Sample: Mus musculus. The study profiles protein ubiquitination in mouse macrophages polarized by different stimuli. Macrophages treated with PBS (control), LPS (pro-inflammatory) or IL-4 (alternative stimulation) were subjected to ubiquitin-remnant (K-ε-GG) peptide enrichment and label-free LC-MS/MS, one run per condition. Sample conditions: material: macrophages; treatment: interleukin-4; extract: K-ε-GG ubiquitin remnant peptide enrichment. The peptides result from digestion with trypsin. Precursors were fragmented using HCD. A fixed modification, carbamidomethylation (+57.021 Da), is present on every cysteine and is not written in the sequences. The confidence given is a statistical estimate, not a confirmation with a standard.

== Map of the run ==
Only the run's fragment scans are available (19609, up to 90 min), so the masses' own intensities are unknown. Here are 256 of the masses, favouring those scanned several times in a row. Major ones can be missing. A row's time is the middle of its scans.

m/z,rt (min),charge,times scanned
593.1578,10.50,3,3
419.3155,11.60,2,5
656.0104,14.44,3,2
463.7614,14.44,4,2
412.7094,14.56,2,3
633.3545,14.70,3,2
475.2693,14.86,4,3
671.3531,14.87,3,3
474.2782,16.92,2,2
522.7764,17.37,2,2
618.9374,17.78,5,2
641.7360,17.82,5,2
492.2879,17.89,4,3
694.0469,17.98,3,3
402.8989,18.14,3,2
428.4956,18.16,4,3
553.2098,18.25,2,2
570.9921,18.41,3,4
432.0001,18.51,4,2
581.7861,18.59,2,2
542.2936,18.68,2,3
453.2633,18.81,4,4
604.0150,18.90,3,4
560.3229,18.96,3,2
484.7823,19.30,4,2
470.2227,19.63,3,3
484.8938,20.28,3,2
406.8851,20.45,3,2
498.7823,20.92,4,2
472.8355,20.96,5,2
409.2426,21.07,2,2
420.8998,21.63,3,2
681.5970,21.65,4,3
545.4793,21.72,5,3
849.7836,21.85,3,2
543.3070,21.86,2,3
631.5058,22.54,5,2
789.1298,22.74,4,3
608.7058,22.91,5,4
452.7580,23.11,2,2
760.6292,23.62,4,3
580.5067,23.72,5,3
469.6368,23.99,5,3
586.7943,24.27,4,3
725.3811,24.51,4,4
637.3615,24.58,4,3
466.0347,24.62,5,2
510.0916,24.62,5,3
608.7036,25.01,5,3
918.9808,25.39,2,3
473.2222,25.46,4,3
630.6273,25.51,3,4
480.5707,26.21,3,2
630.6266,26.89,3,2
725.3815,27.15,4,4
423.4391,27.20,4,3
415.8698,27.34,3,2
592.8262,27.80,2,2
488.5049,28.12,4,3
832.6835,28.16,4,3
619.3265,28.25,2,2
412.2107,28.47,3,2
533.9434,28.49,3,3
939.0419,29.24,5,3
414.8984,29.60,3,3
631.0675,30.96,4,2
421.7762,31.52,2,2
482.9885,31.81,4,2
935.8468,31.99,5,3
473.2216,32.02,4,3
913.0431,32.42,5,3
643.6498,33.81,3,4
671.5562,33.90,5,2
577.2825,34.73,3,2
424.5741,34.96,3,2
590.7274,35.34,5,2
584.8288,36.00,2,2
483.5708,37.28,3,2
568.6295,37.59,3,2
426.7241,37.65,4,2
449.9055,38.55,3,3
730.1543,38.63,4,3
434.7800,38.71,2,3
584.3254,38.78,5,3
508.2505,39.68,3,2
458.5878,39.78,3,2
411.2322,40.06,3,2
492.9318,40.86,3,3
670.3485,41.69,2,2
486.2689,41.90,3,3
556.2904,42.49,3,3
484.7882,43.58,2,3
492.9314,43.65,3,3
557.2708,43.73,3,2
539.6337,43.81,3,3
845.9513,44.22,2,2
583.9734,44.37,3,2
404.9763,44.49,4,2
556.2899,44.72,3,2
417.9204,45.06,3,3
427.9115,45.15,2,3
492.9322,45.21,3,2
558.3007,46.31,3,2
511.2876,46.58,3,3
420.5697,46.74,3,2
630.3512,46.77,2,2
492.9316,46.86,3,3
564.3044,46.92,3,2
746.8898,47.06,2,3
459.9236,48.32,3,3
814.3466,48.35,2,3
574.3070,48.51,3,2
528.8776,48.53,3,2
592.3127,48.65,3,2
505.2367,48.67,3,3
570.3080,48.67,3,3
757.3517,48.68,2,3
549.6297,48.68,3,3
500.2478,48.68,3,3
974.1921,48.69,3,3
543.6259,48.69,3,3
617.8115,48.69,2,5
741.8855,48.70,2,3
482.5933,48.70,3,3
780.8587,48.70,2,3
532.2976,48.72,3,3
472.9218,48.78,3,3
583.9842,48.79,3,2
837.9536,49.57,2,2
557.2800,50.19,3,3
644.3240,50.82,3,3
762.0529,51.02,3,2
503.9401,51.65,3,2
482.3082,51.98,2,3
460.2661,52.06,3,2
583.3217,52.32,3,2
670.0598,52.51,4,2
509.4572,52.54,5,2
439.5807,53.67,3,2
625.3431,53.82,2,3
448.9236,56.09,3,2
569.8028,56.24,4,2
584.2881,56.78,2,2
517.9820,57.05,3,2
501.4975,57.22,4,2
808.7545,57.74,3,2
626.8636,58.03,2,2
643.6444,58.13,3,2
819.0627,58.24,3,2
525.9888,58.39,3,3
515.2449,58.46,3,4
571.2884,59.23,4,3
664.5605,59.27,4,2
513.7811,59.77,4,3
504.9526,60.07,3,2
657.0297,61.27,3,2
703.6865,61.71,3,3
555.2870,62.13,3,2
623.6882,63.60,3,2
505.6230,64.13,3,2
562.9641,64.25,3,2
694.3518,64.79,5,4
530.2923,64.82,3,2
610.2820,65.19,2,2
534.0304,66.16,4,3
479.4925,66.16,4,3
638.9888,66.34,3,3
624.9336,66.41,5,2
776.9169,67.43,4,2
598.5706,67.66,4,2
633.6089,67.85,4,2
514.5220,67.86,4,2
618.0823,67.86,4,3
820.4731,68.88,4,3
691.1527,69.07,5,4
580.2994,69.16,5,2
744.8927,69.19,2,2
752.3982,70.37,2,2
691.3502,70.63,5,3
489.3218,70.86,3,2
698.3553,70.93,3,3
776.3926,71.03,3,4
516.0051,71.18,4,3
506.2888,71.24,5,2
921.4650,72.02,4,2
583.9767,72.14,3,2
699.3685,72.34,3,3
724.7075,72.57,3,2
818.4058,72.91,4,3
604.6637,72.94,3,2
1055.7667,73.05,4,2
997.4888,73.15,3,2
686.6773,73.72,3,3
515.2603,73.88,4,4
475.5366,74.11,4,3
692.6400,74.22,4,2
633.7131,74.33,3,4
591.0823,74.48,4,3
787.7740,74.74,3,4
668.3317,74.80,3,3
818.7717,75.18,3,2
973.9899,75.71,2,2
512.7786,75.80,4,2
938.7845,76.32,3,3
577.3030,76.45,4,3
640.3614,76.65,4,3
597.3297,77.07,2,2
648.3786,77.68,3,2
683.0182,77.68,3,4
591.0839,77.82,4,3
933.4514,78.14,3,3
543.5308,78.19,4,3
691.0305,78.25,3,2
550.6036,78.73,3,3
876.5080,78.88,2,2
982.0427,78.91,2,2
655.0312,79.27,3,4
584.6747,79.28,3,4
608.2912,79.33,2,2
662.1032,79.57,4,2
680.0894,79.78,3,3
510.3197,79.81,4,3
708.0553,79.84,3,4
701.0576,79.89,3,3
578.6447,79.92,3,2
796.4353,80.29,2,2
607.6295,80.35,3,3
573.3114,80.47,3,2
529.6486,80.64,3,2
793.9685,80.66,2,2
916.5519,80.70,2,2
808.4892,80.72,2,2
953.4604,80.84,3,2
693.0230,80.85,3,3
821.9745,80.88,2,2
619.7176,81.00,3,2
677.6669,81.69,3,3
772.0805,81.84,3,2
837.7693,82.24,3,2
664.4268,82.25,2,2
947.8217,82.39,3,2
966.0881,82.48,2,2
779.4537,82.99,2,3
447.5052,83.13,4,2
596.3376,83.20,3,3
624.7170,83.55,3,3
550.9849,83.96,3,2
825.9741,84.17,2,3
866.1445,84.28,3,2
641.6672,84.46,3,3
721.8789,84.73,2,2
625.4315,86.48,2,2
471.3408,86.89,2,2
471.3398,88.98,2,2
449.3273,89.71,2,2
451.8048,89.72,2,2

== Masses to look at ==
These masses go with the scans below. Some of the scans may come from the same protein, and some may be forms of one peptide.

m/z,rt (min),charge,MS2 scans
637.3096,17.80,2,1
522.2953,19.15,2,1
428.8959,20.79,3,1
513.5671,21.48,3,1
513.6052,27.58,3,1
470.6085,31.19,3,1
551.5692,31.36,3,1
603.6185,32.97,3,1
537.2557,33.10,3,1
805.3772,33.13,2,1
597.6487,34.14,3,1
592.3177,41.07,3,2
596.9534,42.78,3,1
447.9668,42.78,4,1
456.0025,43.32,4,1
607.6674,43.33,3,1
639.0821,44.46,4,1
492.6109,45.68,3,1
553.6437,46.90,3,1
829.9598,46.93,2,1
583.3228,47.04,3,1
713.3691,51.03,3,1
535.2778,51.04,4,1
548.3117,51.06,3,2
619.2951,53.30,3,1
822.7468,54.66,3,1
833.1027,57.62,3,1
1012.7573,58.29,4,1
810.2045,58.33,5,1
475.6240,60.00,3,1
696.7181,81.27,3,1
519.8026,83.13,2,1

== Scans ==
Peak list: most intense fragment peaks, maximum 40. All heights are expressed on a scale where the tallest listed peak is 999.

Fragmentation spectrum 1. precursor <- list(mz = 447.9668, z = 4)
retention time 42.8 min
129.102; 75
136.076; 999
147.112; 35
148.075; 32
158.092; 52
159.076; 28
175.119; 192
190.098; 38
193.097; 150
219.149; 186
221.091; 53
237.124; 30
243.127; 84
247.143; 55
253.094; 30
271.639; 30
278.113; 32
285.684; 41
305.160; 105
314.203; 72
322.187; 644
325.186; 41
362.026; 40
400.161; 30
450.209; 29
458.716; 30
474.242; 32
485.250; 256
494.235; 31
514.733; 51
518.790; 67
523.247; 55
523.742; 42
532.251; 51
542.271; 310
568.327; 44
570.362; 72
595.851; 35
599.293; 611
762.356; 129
Matched peaks:
y1 175.119
y2 322.187
y3 485.250
y3++ 243.127
y4 542.271
y4++ 271.639
y5 599.293
y6 762.356
b2 247.143
y1-NH3 158.092
y2-NH3 305.160
a2 219.149
internal GT 159.076
internal YG-CO 193.097
internal YG 221.091
internal DH 253.094
internal YGG 278.113
internal FDH 400.161
immonium Y 136.076
Call: VFDHK[+114.0429]QGTYGGYFR, very strong

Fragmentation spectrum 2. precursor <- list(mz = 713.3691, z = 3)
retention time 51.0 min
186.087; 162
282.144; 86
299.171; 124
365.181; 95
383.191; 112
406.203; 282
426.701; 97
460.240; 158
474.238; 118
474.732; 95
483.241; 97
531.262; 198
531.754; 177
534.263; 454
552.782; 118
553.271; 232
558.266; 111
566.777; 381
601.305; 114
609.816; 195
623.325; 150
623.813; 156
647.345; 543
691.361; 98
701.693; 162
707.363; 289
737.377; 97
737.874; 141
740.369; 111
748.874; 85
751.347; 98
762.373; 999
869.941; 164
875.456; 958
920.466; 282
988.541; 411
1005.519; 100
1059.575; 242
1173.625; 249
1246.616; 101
Matched peaks:
y4 406.203
y5 534.263
y6 647.345
y7 762.373
y8 875.456
y9 988.541
y10 1059.575
y11 1173.625
y13++ 691.361
y14++ 748.874
y15++ 869.941
y16++ 920.466
y18++ 1005.519
b2 186.087
b3 299.171
b8++ 483.241
b3-NH3 282.144
b4-NH3 383.191
b8-H2O++ 474.238
b8-NH3++ 474.732
b9-H2O++ 531.262
b9-NH3++ 531.754
b10-H2O++ 566.777
b11-NH3 1246.616
b11-NH3++ 623.813
b13-H2O++ 737.377
precursor-H2O+++ 707.363
b13-H2O++ isotope 737.874
Call: QGLTK[+114.0429]DAHNALLDIQSSGR, very strong

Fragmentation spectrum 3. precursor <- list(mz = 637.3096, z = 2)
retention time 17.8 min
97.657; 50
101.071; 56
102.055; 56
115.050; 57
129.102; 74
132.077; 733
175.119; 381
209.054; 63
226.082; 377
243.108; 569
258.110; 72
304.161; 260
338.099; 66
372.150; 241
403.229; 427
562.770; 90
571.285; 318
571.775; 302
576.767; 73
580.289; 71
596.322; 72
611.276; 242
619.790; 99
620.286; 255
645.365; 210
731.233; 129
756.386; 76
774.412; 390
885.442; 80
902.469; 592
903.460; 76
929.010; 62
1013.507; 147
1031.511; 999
Matched peaks:
y1 175.119
y2 304.161
y3 403.229
y4 645.365
y5 774.412
y6 902.469
y7 1031.511
y8++ 580.289
b2 243.108
b3 372.150
y6-NH3 885.442
y7-H2O 1013.507
y8-H2O++ 571.285
y8-NH3++ 571.775
b2-NH3 226.082
internal QE 258.110
immonium Q 101.071
immonium E 102.055
Call: NQEQEK[+114.0429]VER, very strong

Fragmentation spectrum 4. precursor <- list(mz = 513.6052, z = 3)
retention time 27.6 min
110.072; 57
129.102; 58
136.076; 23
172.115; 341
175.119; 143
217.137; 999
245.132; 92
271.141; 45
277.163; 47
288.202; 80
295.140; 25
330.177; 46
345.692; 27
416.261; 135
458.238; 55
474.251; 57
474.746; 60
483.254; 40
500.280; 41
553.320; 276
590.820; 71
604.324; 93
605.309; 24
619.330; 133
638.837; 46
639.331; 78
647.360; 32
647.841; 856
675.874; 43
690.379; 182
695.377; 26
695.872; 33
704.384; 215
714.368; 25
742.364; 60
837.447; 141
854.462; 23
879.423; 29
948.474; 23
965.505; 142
Matched peaks:
y1 175.119
y2 288.202
y3 416.261
y4 553.320
y4++ 277.163
y5 690.379
y5++ 345.692
y6 837.447
y7 965.505
y7++ 483.254
y8++ 604.324
y9++ 647.841
y10++ 704.384
b2 245.132
y7-NH3 948.474
y7-NH3++ 474.746
y9-H2O++ 638.837
y9-NH3++ 639.331
y10-H2O++ 695.377
y10-NH3++ 695.872
a2 217.137
internal SK[+114.0429] 330.177
internal SK[+114.0429]Q 458.238
immonium H 110.072
Call: MISK[+114.0429]QFHHQLR, very strong

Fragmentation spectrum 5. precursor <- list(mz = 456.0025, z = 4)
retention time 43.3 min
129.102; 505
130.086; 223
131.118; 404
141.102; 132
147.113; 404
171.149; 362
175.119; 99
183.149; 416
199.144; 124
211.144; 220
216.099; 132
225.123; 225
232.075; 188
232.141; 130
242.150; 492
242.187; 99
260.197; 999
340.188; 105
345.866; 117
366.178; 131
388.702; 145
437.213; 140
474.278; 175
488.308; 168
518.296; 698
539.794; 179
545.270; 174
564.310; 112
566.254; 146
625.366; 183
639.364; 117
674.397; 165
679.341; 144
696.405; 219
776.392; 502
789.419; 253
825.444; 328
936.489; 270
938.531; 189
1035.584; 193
Matched peaks:
y1 147.113
y2 260.197
y4 488.308
y5 625.366
y6 696.405
y7 825.444
y8 938.531
y9 1035.584
y9++ 518.296
y9+++ 345.866
y10++ 639.364
b2 242.150
y1-H2O 129.102
y1-NH3 130.086
y2-H2O 242.187
b2-NH3 225.123
internal PL-CO 183.149
internal PL 211.144
internal QS 216.099
internal PLE 340.188
internal HLD 366.178
internal AHLD 437.213
internal SSQK[+114.0429] 545.270
Call: LQSSQK[+114.0429]PLEAHLDLK, very strong

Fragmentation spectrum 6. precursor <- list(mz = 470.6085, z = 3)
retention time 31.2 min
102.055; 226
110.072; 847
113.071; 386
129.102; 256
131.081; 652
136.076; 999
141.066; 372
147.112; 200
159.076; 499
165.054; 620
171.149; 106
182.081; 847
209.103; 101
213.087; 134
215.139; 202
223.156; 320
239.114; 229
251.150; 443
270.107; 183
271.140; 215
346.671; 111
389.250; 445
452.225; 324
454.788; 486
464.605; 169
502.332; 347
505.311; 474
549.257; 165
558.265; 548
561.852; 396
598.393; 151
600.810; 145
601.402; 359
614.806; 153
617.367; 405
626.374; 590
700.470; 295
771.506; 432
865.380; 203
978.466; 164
Matched peaks:
y1 147.112
y2 389.250
y3 502.332
y4 601.402
y5 700.470
y6 771.506
y7++ 454.788
y8++ 505.311
y9++ 561.852
y10++ 626.374
b2 159.076
y1-H2O 129.102
y10-H2O++ 617.367
b2-H2O 141.066
b3-H2O 270.107
b7-H2O++ 346.671
a2 131.081
precursor-H2O+++ 464.605
internal HA 209.103
internal IT 215.139
internal TH 239.114
immonium E 102.055
immonium H 110.072
Call: GTEITHAVVIK[+114.0429]K, very strong

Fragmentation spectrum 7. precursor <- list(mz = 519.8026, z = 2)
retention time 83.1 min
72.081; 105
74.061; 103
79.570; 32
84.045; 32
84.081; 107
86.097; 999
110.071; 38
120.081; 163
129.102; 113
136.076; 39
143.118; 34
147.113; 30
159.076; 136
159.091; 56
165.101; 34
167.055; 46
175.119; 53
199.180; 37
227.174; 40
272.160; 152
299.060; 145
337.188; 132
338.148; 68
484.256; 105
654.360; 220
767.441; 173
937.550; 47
Matched peaks: nothing assigned
Call: unidentified

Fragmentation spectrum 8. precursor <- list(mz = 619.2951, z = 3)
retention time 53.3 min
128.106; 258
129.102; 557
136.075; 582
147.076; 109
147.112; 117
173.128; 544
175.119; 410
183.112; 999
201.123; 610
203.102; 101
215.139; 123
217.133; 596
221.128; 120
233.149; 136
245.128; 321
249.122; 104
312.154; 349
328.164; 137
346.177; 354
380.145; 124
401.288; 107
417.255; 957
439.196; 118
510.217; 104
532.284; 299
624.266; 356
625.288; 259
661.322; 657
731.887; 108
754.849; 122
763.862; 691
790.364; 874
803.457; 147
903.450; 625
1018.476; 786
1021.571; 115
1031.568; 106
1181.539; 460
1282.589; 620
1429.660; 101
Matched peaks:
y1 175.119
y2 417.255
y3 532.284
y4 661.322
y5 790.364
y6 903.450
y7 1018.476
y8 1181.539
y9 1282.589
y10 1429.660
y11++ 763.862
b2 201.123
y11-H2O++ 754.849
b2-H2O 183.112
b3-H2O 312.154
a2 173.128
internal PF-CO 217.133
internal FT-CO 221.128
internal PF 245.128
internal FT 249.122
internal PFT-H2O 328.164
internal PFT 346.177
internal TYD 380.145
internal PFTYD 624.266
immonium Y 136.075
Call: VTEPFTYDLEEDK[+114.0429]R, very strong

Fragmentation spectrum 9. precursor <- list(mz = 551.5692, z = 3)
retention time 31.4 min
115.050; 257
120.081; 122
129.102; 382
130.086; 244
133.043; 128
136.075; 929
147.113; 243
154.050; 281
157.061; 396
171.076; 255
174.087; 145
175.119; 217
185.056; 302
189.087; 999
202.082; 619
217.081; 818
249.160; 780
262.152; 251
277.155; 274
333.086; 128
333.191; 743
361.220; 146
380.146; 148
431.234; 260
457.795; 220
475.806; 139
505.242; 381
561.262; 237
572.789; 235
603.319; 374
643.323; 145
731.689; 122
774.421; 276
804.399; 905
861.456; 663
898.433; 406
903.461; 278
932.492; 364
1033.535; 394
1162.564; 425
Matched peaks:
y1 147.113
y2 333.191
y4 505.242
y6 804.399
y7 903.461
b2 202.082
y1-H2O 129.102
y1-NH3 130.086
b2-NH3 185.056
a2 174.087
internal DGC 333.086
immonium C(cam) 133.043
Call: SNSEDGCVGK[+114.0429]GDWK, strong

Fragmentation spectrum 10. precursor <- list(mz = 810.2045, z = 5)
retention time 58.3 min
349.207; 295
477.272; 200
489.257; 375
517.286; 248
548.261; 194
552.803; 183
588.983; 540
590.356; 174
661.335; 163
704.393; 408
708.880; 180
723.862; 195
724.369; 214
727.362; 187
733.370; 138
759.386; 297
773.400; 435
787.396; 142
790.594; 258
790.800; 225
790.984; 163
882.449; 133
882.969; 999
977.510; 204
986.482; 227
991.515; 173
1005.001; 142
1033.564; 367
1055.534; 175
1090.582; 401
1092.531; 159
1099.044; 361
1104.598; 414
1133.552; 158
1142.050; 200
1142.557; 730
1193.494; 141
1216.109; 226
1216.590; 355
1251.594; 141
Matched peaks:
y3 349.207
y4 477.272
y5 590.356
y6 704.393
y8 1033.564
y8++ 517.286
y9 1104.598
y9++ 552.803
y15++ 882.969
y15+++ 588.983
y17++ 1005.001
y18++ 1055.534
y19++ 1099.044
y20++ 1142.557
y21++ 1216.109
y22++ 1251.594
y26+++ 986.482
b7 727.362
b9 977.510
b9++ 489.257
b10 1090.582
b13++ 708.880
b14++ 773.400
b16++ 882.449
b21++ 1142.050
y20-H2O++ 1133.552
internal PHNQA 548.261
Call: VPSSIQDLHLPTQEAFSSTEDPHNQAIASK[+114.0429]NLQTTK, strong

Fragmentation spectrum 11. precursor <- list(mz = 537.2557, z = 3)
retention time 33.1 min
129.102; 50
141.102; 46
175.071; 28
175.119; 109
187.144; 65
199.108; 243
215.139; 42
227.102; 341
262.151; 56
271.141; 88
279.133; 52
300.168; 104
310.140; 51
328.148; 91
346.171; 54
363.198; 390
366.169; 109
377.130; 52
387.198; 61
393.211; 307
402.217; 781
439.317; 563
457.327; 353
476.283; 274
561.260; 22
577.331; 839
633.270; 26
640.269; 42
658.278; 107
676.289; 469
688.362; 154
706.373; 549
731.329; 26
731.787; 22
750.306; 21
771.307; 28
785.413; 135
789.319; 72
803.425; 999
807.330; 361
Matched peaks:
y1 175.119
y2 262.151
y3 363.198
y4 476.283
y5 577.331
y6 706.373
y7 803.425
y7++ 402.217
b2 300.168
b3 387.198
b5 561.260
b6 676.289
b7 807.330
y3-NH3 346.171
y6-H2O 688.362
y7-H2O 785.413
y7-H2O++ 393.211
b6-H2O 658.278
b7-H2O 789.319
internal SS 175.071
internal TI-CO 187.144
internal PE-CO 199.108
internal TI 215.139
internal PE 227.102
internal PET-H2O 310.140
internal PET 328.148
internal SSSD 377.130
Call: GK[+114.0429]SSSDMPETITSR, very strong

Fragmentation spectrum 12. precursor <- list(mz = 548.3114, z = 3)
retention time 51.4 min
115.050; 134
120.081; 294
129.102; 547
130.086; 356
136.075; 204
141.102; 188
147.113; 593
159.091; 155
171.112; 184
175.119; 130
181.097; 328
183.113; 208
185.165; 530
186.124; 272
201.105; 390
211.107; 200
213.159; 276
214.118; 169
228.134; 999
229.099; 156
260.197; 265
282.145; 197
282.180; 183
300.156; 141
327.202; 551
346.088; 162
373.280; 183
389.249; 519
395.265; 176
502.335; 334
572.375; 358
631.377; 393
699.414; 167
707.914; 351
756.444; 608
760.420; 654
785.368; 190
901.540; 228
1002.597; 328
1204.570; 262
Matched peaks:
y1 147.113
y2 260.197
y3 373.280
y5 572.375
y7 901.540
y8 1002.597
y12++ 707.914
y13++ 756.444
b2 229.099
y1-H2O 129.102
y1-NH3 130.086
y12-NH3++ 699.414
a2 201.105
internal PTT-H2O 282.145
internal PTT 300.156
Call: MPPTTLTSK[+114.0429]AQLLK, very strong

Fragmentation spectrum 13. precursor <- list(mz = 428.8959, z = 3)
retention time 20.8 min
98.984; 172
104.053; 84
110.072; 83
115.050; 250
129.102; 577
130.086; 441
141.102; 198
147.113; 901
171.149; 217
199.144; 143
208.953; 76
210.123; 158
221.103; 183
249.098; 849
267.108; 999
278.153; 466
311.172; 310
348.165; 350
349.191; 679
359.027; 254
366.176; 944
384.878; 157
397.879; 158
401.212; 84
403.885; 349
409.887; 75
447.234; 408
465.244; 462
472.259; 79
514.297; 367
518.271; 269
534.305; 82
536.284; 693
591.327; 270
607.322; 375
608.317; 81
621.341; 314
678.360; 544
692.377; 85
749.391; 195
Matched peaks:
y1 147.113
y2 278.153
y3 349.191
y4 591.327
y5 678.360
y6 749.391
b2 267.108
b3 366.176
b4 465.244
b5 536.284
b6 607.322
y1-H2O 129.102
y1-NH3 130.086
b2-H2O 249.098
b3-H2O 348.165
b4-H2O 447.234
b5-H2O 518.271
internal VV-CO 171.149
internal VV 199.144
internal ASK[+114.0429] 401.212
immonium M 104.053
immonium H 110.072
Call: EHVVAASK[+114.0429]AMK, very strong

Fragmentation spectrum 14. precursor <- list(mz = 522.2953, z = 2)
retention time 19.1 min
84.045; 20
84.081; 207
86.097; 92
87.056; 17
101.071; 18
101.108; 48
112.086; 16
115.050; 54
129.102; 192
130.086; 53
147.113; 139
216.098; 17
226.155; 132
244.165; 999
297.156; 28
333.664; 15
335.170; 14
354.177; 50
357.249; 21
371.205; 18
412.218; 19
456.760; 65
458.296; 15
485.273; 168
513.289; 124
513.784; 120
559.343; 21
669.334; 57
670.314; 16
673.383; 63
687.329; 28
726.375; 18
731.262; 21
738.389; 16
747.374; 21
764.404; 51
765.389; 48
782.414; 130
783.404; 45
Matched peaks:
y1 147.113
y2 244.165
y3 357.249
y4 458.296
y5 559.343
y6 673.383
b2 371.205
y1-H2O 129.102
y1-NH3 130.086
y2-H2O 226.155
b2-NH3 354.177
b5-H2O 669.334
b5-NH3 670.314
b5-H2O++ 335.170
b6-H2O 782.414
b6-NH3 783.404
a1 101.071
precursor-H2O++ 513.289
precursor-NH3++ 513.784
internal NT 216.098
immonium Q-NH3 84.045
immonium K-NH3 84.081
immonium L/I 86.097
immonium N 87.056
immonium K 101.108
Call: QK[+114.0429]NTTIPK, very strong

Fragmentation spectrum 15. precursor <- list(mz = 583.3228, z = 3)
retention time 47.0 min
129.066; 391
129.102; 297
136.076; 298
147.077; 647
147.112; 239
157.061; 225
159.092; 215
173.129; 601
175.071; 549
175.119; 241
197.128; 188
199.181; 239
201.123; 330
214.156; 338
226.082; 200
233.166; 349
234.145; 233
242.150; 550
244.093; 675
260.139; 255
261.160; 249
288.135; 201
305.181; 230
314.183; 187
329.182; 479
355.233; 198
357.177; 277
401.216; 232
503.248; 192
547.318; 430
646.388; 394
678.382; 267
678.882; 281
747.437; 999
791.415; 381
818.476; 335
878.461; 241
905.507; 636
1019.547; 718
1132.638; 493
Matched peaks:
y1 147.112
y2 234.145
y3 305.181
y4 547.318
y5 646.388
y6 747.437
y7 818.476
y8 905.507
y9 1019.547
y10 1132.638
b2 175.071
b5 503.248
y1-H2O 129.102
y12-H2O++ 678.382
y12-NH3++ 678.882
b2-H2O 157.061
b3-H2O 244.093
b4-H2O 357.177
a2 147.077
internal SI-CO 173.129
internal SI 201.123
internal IQ-CO 214.156
internal IQ 242.150
internal K[+114.0429]A 314.183
internal SIQ 329.182
internal IQI 355.233
internal K[+114.0429]AS 401.216
Call: SSSIQILNSATVK[+114.0429]ASK, very strong

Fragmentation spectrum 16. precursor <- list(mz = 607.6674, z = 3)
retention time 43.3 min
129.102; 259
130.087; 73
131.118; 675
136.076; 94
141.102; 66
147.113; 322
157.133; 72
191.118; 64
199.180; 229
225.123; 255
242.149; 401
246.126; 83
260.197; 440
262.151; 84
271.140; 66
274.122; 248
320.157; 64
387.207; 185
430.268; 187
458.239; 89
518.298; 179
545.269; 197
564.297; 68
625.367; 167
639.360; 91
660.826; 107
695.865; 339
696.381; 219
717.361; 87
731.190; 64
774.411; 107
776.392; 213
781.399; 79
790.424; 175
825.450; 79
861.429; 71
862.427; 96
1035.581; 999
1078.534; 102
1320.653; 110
The same neutral mass as scan 5, in a different charge state and at about the same time. The peaks in common include scan 5's b2, y1, y2, y5, y7, y9, y9++ and y10++.
Matched peaks:
y1 147.113
y2 260.197
y5 625.367
y7 825.450
y9 1035.581
y9++ 518.298
y10++ 639.360
y13++ 790.424
b2 242.149
b13++ 781.399
y1-H2O 129.102
y1-NH3 130.087
b2-NH3 225.123
internal SQK[+114.0429] 458.239
internal SSQK[+114.0429] 545.269
Call: LQSSQK[+114.0429]PLEAHLDLK, very strong

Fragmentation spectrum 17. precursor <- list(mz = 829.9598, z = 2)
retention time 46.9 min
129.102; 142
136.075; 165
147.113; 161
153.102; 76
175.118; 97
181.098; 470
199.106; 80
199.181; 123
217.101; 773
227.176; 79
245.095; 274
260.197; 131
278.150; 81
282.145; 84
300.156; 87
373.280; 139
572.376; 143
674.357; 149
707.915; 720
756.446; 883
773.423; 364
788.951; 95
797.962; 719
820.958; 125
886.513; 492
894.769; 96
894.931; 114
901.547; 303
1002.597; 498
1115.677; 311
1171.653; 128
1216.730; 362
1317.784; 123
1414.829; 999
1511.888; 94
Relative to scan 12, this peptide measures about 15.99 Da heavier. Shared peaks include scan 12's y1, y2, y3, y5, y7, y8, y12++ and y13++. Moved by the same mass: scan 12's b2 to 245.095.
Matched peaks:
y1 147.113
y2 260.197
y3 373.280
y5 572.376
y7 901.547
y8 1002.597
y9 1115.677
y10 1216.730
y11 1317.784
y12 1414.829
y12++ 707.915
y13 1511.888
y13++ 756.446
b2 245.095
y1-H2O 129.102
b2-CH4SO 181.098
b3-CH4SO 278.150
a2 217.101
precursor-CH4SO++ 797.962
precursor-H2O++ 820.958
internal LL-CO 199.181
internal LL 227.176
internal PTT-H2O 282.145
internal PTT 300.156
Call: M[+15.9949]PPTTLTSK[+114.0429]AQLLK, very strong

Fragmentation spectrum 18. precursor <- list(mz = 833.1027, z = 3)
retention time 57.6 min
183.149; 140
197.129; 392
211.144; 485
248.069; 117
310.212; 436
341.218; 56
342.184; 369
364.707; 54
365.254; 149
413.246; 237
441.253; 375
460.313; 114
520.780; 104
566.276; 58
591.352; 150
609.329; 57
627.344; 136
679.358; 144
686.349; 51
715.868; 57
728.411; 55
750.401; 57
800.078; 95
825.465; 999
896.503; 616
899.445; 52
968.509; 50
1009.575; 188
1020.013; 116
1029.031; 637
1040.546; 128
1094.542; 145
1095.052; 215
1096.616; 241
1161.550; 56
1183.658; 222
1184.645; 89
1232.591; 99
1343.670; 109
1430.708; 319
Matched peaks:
y4 460.313
y5 591.352
y6 728.411
y6++ 364.707
y7 825.465
y8 896.503
y9 1009.575
y10 1096.616
y11 1183.658
y12 1343.670
y13 1430.708
y13++ 715.868
y18++ 1029.031
y19++ 1094.542
y21+++ 800.078
b2 197.129
b3 310.212
b4 441.253
b8 968.509
y18-H2O++ 1020.013
internal PL-CO 183.149
internal PL 211.144
internal SC 248.069
internal PLM 342.184
internal PHMSL 566.276
internal PSK[+114.0429]TV 627.344
internal PHMSLI 679.358
y19++ isotope 1095.052
Call: VPLMPSK[+114.0429]TVSCSSIAPHMSLIK, very strong

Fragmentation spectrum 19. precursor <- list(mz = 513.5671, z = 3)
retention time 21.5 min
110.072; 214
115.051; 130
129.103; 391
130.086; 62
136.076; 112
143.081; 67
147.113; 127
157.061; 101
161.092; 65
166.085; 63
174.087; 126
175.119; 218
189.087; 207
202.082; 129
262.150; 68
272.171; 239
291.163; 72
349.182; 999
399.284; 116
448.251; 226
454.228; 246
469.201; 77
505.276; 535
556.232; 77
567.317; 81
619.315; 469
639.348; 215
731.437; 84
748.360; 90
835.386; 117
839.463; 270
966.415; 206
Matched peaks:
y1 175.119
y2 262.150
y3 349.182
y4 448.251
y5 505.276
y6 619.315
y7 748.360
y8 835.386
b2 202.082
b4-NH3 556.232
a2 174.087
Call: NSEK[+114.0429]MSENGVSSR, very strong

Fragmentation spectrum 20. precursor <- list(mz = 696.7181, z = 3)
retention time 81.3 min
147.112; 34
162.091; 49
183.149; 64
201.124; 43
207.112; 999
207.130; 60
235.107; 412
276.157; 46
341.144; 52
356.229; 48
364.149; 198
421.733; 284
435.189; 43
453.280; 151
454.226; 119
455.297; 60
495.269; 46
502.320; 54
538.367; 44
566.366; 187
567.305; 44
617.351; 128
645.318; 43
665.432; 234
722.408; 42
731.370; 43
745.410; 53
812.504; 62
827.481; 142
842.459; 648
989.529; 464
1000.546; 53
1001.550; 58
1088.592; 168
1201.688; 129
Matched peaks:
y1 147.112
y2 276.157
y4 502.320
y5 617.351
y6 745.410
y7 842.459
y7++ 421.733
y8 989.529
y8++ 495.269
y9 1088.592
y10 1201.688
y11++ 722.408
y13++ 827.481
b2 235.107
b3 364.149
b4 435.189
b6 645.318
b8 1000.546
a2 207.112
internal PQD 341.144
internal IK[+114.0429] 356.229
internal PIK[+114.0429] 453.280
internal PQDL 454.226
internal K[+114.0429]LV 455.297
internal PIK[+114.0429]L 566.366
internal PIK[+114.0429]LV 665.432
internal PIK[+114.0429]LVF 812.504
b8 isotope 1001.550
Call: SFEAPIK[+114.0429]LVFPQDLLEK, very strong

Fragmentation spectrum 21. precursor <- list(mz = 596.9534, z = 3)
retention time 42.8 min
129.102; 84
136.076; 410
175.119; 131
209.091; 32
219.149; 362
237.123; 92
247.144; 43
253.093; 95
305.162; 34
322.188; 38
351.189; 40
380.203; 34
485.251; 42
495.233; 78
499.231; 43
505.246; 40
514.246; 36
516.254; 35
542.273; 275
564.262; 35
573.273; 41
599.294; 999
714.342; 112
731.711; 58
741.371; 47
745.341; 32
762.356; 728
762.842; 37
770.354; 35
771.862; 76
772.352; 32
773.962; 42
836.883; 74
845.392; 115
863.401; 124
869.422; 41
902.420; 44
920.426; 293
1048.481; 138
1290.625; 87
Same neutral mass as scan 1, at another charge and at about the same time. The peaks in common include scan 1's b2, y1, y2, y3, y4, y5 and y6.
Matched peaks:
y1 175.119
y2 322.188
y3 485.251
y4 542.273
y5 599.294
y6 762.356
y7 863.401
y8 920.426
y9 1048.481
y10 1290.625
y11++ 714.342
y12++ 771.862
y13++ 845.392
b2 247.144
b4 499.231
b5 741.371
b6 869.422
b8++ 514.246
y2-NH3 305.162
y8-H2O 902.420
y13-NH3++ 836.883
b8-H2O++ 505.246
a2 219.149
internal DH 253.093
internal HK[+114.0429] 380.203
internal DHK[+114.0429] 495.233
immonium Y 136.076
Call: VFDHK[+114.0429]QGTYGGYFR, very strong

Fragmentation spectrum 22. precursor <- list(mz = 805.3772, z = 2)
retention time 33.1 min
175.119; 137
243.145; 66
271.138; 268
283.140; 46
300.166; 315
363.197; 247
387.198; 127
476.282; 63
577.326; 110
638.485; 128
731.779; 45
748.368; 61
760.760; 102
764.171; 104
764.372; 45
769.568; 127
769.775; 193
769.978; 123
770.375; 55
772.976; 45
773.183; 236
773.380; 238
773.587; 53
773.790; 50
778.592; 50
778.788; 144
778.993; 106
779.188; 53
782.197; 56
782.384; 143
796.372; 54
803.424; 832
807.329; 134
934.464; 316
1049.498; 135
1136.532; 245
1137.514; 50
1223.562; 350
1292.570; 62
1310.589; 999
Same neutral mass as scan 11, in a different charge state and at about the same time. Shared peaks include scan 11's b2, b3, b7, y1, y3, y4, y5 and y7.
Matched peaks:
y1 175.119
y3 363.197
y4 476.282
y5 577.326
y7 803.424
y8 934.464
y9 1049.498
y10 1136.532
y11 1223.562
y12 1310.589
b2 300.166
b3 387.198
b7 807.329
y12-H2O 1292.570
b2-NH3 283.140
precursor-H2O++ 796.372
Call: GK[+114.0429]SSSDMPETITSR, very strong

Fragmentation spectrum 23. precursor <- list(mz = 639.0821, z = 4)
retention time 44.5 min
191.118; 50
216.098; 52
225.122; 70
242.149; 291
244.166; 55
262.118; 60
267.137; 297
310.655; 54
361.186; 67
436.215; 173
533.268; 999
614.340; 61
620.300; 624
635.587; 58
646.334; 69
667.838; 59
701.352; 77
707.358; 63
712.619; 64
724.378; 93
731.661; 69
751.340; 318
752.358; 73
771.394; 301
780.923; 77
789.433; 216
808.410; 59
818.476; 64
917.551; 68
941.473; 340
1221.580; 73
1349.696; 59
Matched peaks:
y4 436.215
y5 533.268
y5++ 267.137
y6 620.300
y6++ 310.655
y7 751.340
y10 1221.580
y11++ 667.838
y16++ 941.473
y20+++ 771.394
b2 242.149
b13++ 724.378
b14++ 780.923
b2-NH3 225.122
internal QS 216.098
Call: LQSSQKPLEAHLDLK[+114.0429]MSPSSSR, strong

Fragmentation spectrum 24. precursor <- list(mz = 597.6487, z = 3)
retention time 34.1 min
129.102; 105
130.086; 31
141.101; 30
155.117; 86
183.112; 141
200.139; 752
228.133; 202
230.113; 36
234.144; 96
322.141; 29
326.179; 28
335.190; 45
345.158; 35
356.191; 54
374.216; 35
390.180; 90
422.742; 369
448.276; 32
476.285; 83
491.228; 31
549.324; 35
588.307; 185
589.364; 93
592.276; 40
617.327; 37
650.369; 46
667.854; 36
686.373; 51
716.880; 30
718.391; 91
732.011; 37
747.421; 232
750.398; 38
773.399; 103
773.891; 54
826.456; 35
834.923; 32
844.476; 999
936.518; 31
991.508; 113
Matched peaks:
y2 234.144
y3 335.190
y4 448.276
y5 549.324
y6 650.369
y7 747.421
y7++ 374.216
y8 844.476
y8++ 422.742
y9 991.508
y10++ 617.327
y11++ 667.854
b2 228.133
b3 356.191
y1-H2O 129.102
y1-NH3 130.086
y8-H2O 826.456
y13-H2O++ 773.399
y13-NH3++ 773.891
a2 200.139
internal QT 230.113
internal K[+114.0429]M[+15.9949] 390.180
internal TK[+114.0429]M[+15.9949] 491.228
internal TTK[+114.0429]M[+15.9949] 592.276
Call: NLQTTK[+114.0429]M[+15.9949]PPTTLTSK, very strong

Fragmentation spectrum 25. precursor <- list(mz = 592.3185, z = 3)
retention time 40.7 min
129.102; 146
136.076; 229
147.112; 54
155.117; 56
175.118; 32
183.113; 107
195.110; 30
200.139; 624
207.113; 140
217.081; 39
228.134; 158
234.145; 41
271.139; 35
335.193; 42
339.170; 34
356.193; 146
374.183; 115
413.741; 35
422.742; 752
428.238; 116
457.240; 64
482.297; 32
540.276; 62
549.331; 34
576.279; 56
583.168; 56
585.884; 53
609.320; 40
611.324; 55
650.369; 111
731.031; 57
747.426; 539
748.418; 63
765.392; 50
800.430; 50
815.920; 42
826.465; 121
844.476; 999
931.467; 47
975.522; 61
Compared with scan 24, this peptide measures about 15.99 Da lighter. The peaks in common include scan 24's b2, b3, y2, y3, y6, y7, y8 and y8++. Moved by the same mass: scan 24's y9 to 975.522.
Matched peaks:
y1 147.112
y2 234.145
y3 335.193
y6 650.369
y7 747.426
y8 844.476
y8++ 422.742
y9 975.522
b2 228.134
b3 356.193
b4 457.240
b6 800.430
b7 931.467
y1-H2O 129.102
y8-H2O 826.465
y8-H2O++ 413.741
b3-NH3 339.170
b5-H2O 540.276
a2 200.139
internal K[+114.0429]M 374.183
internal TTK[+114.0429]M 576.279
Call: NLQTTK[+114.0429]MPPTTLTSK, very strong

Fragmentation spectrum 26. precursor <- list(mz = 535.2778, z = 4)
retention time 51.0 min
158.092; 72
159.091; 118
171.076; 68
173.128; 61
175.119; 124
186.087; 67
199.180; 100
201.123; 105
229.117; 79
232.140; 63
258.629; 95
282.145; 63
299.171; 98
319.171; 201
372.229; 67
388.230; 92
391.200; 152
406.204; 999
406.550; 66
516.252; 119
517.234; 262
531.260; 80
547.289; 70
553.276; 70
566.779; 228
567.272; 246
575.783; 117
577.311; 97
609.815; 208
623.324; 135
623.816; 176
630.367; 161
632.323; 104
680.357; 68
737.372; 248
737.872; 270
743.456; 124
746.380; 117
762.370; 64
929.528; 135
The same neutral mass as scan 2, at another charge and at about the same time. Shared peaks include that scan's b2, b3, y4 and y7.
Matched peaks:
y1 175.119
y2 232.140
y3 319.171
y4 406.204
y7 762.370
b2 186.087
b3 299.171
b10++ 575.783
b11++ 632.323
b13++ 746.380
y5-H2O 516.252
y5-NH3 517.234
y5-H2O++ 258.629
b3-NH3 282.145
b9-H2O++ 531.260
b10-H2O++ 566.779
b10-NH3++ 567.272
b11-H2O++ 623.324
b11-NH3++ 623.816
b12-NH3++ 680.357
b13-H2O++ 737.372
b13-NH3++ 737.872
a2 158.092
internal LD-CO 201.123
internal LD 229.117
Call: QGLTK[+114.0429]DAHNALLDIQSSGR, very strong

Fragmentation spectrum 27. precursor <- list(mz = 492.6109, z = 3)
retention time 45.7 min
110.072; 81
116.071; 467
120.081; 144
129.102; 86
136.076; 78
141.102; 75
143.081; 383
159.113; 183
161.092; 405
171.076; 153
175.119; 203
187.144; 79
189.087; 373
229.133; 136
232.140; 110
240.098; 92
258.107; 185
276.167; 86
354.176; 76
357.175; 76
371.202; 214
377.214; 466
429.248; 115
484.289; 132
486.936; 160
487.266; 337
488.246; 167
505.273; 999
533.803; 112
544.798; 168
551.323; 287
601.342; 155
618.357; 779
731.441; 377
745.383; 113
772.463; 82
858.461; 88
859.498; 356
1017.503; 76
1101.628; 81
Matched peaks:
y1 175.119
y2 276.167
y3 377.214
y4 505.273
y5 618.357
y6 731.441
y7 859.498
y8 1101.628
y8++ 551.323
b2 189.087
b6 745.383
b7 858.461
y4-H2O 487.266
y4-NH3 488.246
b2-H2O 171.076
b3-H2O 258.107
b4-H2O 357.175
a2 161.092
precursor-NH3+++ 486.936
internal K[+114.0429]Q 371.202
internal SVK[+114.0429] 429.248
internal K[+114.0429]QI 484.289
Call: STSVK[+114.0429]QILQTTR, very strong

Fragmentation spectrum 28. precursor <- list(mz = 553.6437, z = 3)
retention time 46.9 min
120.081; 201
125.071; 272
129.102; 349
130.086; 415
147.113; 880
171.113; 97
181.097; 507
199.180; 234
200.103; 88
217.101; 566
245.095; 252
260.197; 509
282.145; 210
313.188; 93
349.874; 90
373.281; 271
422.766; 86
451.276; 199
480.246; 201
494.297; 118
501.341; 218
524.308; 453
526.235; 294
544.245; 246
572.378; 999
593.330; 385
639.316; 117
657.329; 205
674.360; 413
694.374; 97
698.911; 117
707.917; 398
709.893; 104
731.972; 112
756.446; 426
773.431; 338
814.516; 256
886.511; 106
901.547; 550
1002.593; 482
The same neutral mass as scan 17, in a different charge state and at about the same time. Recurring here: that scan's y1, y2, y3, y5, y7, y8, y12++ and y13++.
Matched peaks:
y1 147.113
y2 260.197
y3 373.281
y4 501.341
y5 572.378
y6 814.516
y7 901.547
y7++ 451.276
y8 1002.593
y12++ 707.917
y13++ 756.446
b2 245.095
b5 544.245
b6 657.329
y1-H2O 129.102
y1-NH3 130.086
y12-H2O++ 698.911
b2-CH4SO 181.097
b5-CH4SO 480.246
b5-H2O 526.235
b6-CH4SO 593.330
b6-H2O 639.316
b7-CH4SO 694.374
a2 217.101
internal AQ 200.103
internal AQL 313.188
Call: M[+15.9949]PPTTLTSK[+114.0429]AQLLK, very strong

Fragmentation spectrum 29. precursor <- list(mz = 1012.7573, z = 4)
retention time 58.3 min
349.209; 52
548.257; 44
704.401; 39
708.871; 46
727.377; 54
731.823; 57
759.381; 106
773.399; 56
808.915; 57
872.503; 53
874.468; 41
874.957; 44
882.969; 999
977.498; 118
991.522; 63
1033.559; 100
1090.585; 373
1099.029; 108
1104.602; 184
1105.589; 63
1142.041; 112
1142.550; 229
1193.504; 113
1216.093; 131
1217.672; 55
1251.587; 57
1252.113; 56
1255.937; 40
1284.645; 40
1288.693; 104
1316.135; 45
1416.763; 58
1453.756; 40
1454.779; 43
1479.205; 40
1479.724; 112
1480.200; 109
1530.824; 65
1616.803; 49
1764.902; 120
Matched peaks:
y3 349.209
y6 704.401
y8 1033.559
y9 1104.602
y10 1217.672
y13 1530.824
y15 1764.902
y15++ 882.969
y19++ 1099.029
y20++ 1142.550
y21++ 1216.093
y26++ 1479.205
b7 727.377
b9 977.498
b10 1090.585
b12 1288.693
b13 1416.763
b13++ 708.871
b14++ 773.399
b15 1616.803
b15++ 808.915
b21++ 1142.041
b24++ 1316.135
y15-NH3++ 874.468
internal PHNQA 548.257
Call: VPSSIQDLHLPTQEAFSSTEDPHNQAIASK[+114.0429]NLQTTK as its M+1 isotope, strong

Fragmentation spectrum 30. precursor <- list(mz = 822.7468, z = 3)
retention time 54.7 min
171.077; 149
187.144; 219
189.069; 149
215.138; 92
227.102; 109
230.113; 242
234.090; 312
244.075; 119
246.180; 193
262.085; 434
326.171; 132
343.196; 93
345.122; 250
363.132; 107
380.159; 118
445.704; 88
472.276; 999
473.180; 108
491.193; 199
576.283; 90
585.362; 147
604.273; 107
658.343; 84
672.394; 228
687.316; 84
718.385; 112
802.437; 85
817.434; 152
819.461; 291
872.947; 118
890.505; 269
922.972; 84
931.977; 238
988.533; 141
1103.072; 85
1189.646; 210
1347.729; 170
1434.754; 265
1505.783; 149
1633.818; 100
Matched peaks:
y2 246.180
y4 472.276
y5 585.362
y6 672.394
y7 819.461
y8 890.505
y10 1189.646
y12 1347.729
y13 1434.754
y14 1505.783
y16++ 817.434
y18++ 931.977
y19++ 988.533
y21++ 1103.072
b2 262.085
b3 363.132
b4 491.193
b5 604.273
y7-NH3 802.437
y17-NH3++ 872.947
y18-H2O++ 922.972
b2-H2O 244.075
b3-H2O 345.122
b4-H2O 473.180
b6-H2O 687.316
a2 234.090
a5 576.283
internal LT-CO 187.144
internal LT 215.138
internal PE 227.102
internal TQ 230.113
internal PEV 326.171
internal TQL 343.196
Call: CTTQLTQGAASGTGK[+114.0429]AFSLPEVK, very strong

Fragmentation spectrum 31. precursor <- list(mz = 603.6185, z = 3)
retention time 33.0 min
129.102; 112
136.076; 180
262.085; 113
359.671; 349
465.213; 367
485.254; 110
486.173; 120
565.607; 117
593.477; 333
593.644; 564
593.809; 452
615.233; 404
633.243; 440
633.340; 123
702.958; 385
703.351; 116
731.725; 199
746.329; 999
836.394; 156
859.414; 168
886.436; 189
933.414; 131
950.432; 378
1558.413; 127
Matched peaks:
y4 465.213
y6 836.394
y7 950.432
b2 262.085
b4 486.173
b5 633.243
b6 746.329
b7 859.414
y1-H2O 129.102
y7-CH4SO 886.436
y7-NH3 933.414
b5-H2O 615.233
internal HSFI 485.254
Call: TCHSFIINEK[+114.0429]M[+15.9949]NGK, very strong

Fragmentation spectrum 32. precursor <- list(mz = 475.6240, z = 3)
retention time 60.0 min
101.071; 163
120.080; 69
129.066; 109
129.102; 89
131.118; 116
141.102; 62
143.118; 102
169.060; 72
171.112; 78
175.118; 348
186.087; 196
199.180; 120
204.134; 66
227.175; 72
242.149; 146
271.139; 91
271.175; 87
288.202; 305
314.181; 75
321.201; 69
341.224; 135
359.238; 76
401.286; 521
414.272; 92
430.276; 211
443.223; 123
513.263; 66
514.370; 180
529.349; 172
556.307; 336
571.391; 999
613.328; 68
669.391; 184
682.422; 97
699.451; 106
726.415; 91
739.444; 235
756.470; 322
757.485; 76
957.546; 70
Matched peaks:
y1 175.118
y2 288.202
y3 401.286
y4 514.370
y5 571.391
y6 699.451
y7 756.470
b2 314.181
b3 443.223
b4 556.307
b5 669.391
b6 726.415
y2-NH3 271.175
y6-NH3 682.422
y7-NH3 739.444
internal LG-CO 143.118
internal LG 171.112
internal GQ 186.087
internal LL-CO 199.180
internal LL 227.175
immonium Q 101.071
Call: AK[+114.0429]ELLGQGLLLR, very strong

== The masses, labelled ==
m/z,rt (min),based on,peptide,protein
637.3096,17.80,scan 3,NQEQEK[+114.0429]VER,Eif3c
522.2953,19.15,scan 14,QK[+114.0429]NTTIPK,Ifi207
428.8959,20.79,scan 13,EHVVAASK[+114.0429]AMK,Eif3c
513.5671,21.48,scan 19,NSEK[+114.0429]MSENGVSSR,Naa25
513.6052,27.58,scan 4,MISK[+114.0429]QFHHQLR,Eif3c
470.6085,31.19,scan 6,GTEITHAVVIK[+114.0429]K,Eif3c
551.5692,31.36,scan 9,SNSEDGCVGK[+114.0429]GDWK,Sash1
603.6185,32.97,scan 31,TCHSFIINEK[+114.0429]M[+15.9949]NGK,Eif3c
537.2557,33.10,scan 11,GK[+114.0429]SSSDMPETITSR,Hm13
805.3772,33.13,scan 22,GK[+114.0429]SSSDMPETITSR,Hm13
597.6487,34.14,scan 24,NLQTTK[+114.0429]M[+15.9949]PPTTLTSK,Ifi207
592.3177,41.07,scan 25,NLQTTK[+114.0429]MPPTTLTSK,Ifi207
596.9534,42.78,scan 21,VFDHK[+114.0429]QGTYGGYFR,Eif3c
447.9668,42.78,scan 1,VFDHK[+114.0429]QGTYGGYFR,Eif3c
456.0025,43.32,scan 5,LQSSQK[+114.0429]PLEAHLDLK,Ifi207
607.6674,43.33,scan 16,LQSSQK[+114.0429]PLEAHLDLK,Ifi207
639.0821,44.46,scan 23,LQSSQKPLEAHLDLK[+114.0429]MSPSSSR,Ifi207
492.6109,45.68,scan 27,STSVK[+114.0429]QILQTTR,Ifi207
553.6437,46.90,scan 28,M[+15.9949]PPTTLTSK[+114.0429]AQLLK,Ifi207
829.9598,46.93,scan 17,M[+15.9949]PPTTLTSK[+114.0429]AQLLK,Ifi207
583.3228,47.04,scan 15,SSSIQILNSATVK[+114.0429]ASK,Ifi207
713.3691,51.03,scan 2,QGLTK[+114.0429]DAHNALLDIQSSGR,Eif3c
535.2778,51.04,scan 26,QGLTK[+114.0429]DAHNALLDIQSSGR,Eif3c
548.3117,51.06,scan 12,MPPTTLTSK[+114.0429]AQLLK,Ifi207
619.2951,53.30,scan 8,VTEPFTYDLEEDK[+114.0429]R,Ifi207
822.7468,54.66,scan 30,CTTQLTQGAASGTGK[+114.0429]AFSLPEVK,Ifi207
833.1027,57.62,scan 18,VPLMPSK[+114.0429]TVSCSSIAPHMSLIK,Ifi207
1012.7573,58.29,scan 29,VPSSIQDLHLPTQEAFSSTEDPHNQAIASK[+114.0429]NLQTTK as its M+1 isotope,Ifi207
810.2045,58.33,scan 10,VPSSIQDLHLPTQEAFSSTEDPHNQAIASK[+114.0429]NLQTTK,Ifi207
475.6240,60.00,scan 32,AK[+114.0429]ELLGQGLLLR,Eif3c
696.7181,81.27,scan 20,SFEAPIK[+114.0429]LVFPQDLLEK,Hm13
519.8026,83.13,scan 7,unknown,-

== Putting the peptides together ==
- Scans 1, 2, 3, 4, 6, 13, 21, 26, 31 and 32: 8 peptides of Eukaryotic translation initiation factor 3 subunit C (Eif3c, Q8R1B4). These scans cover residues 319-330, 621-651, 657-665, 707-717, 733-743, 749-762 and 871-884 of its 911 residues.
- Scans 5, 8, 10, 12, 14, 15, 16, 17, 18, 23, 24, 25, 27, 28, 29 and 30: 11 peptides of Interferon activated gene 207 (Ifi207, E9Q3L4). These scans cover residues 219-226, 270-291, 337-408, 431-458, 531-553 and 799-812 of its 978 residues.
- Scans 11, 20 and 22: 2 peptides of Signal peptide peptidase (Hm13, Q9D8V0). These scans cover residues 60-73 and 235-251 of its 378 residues.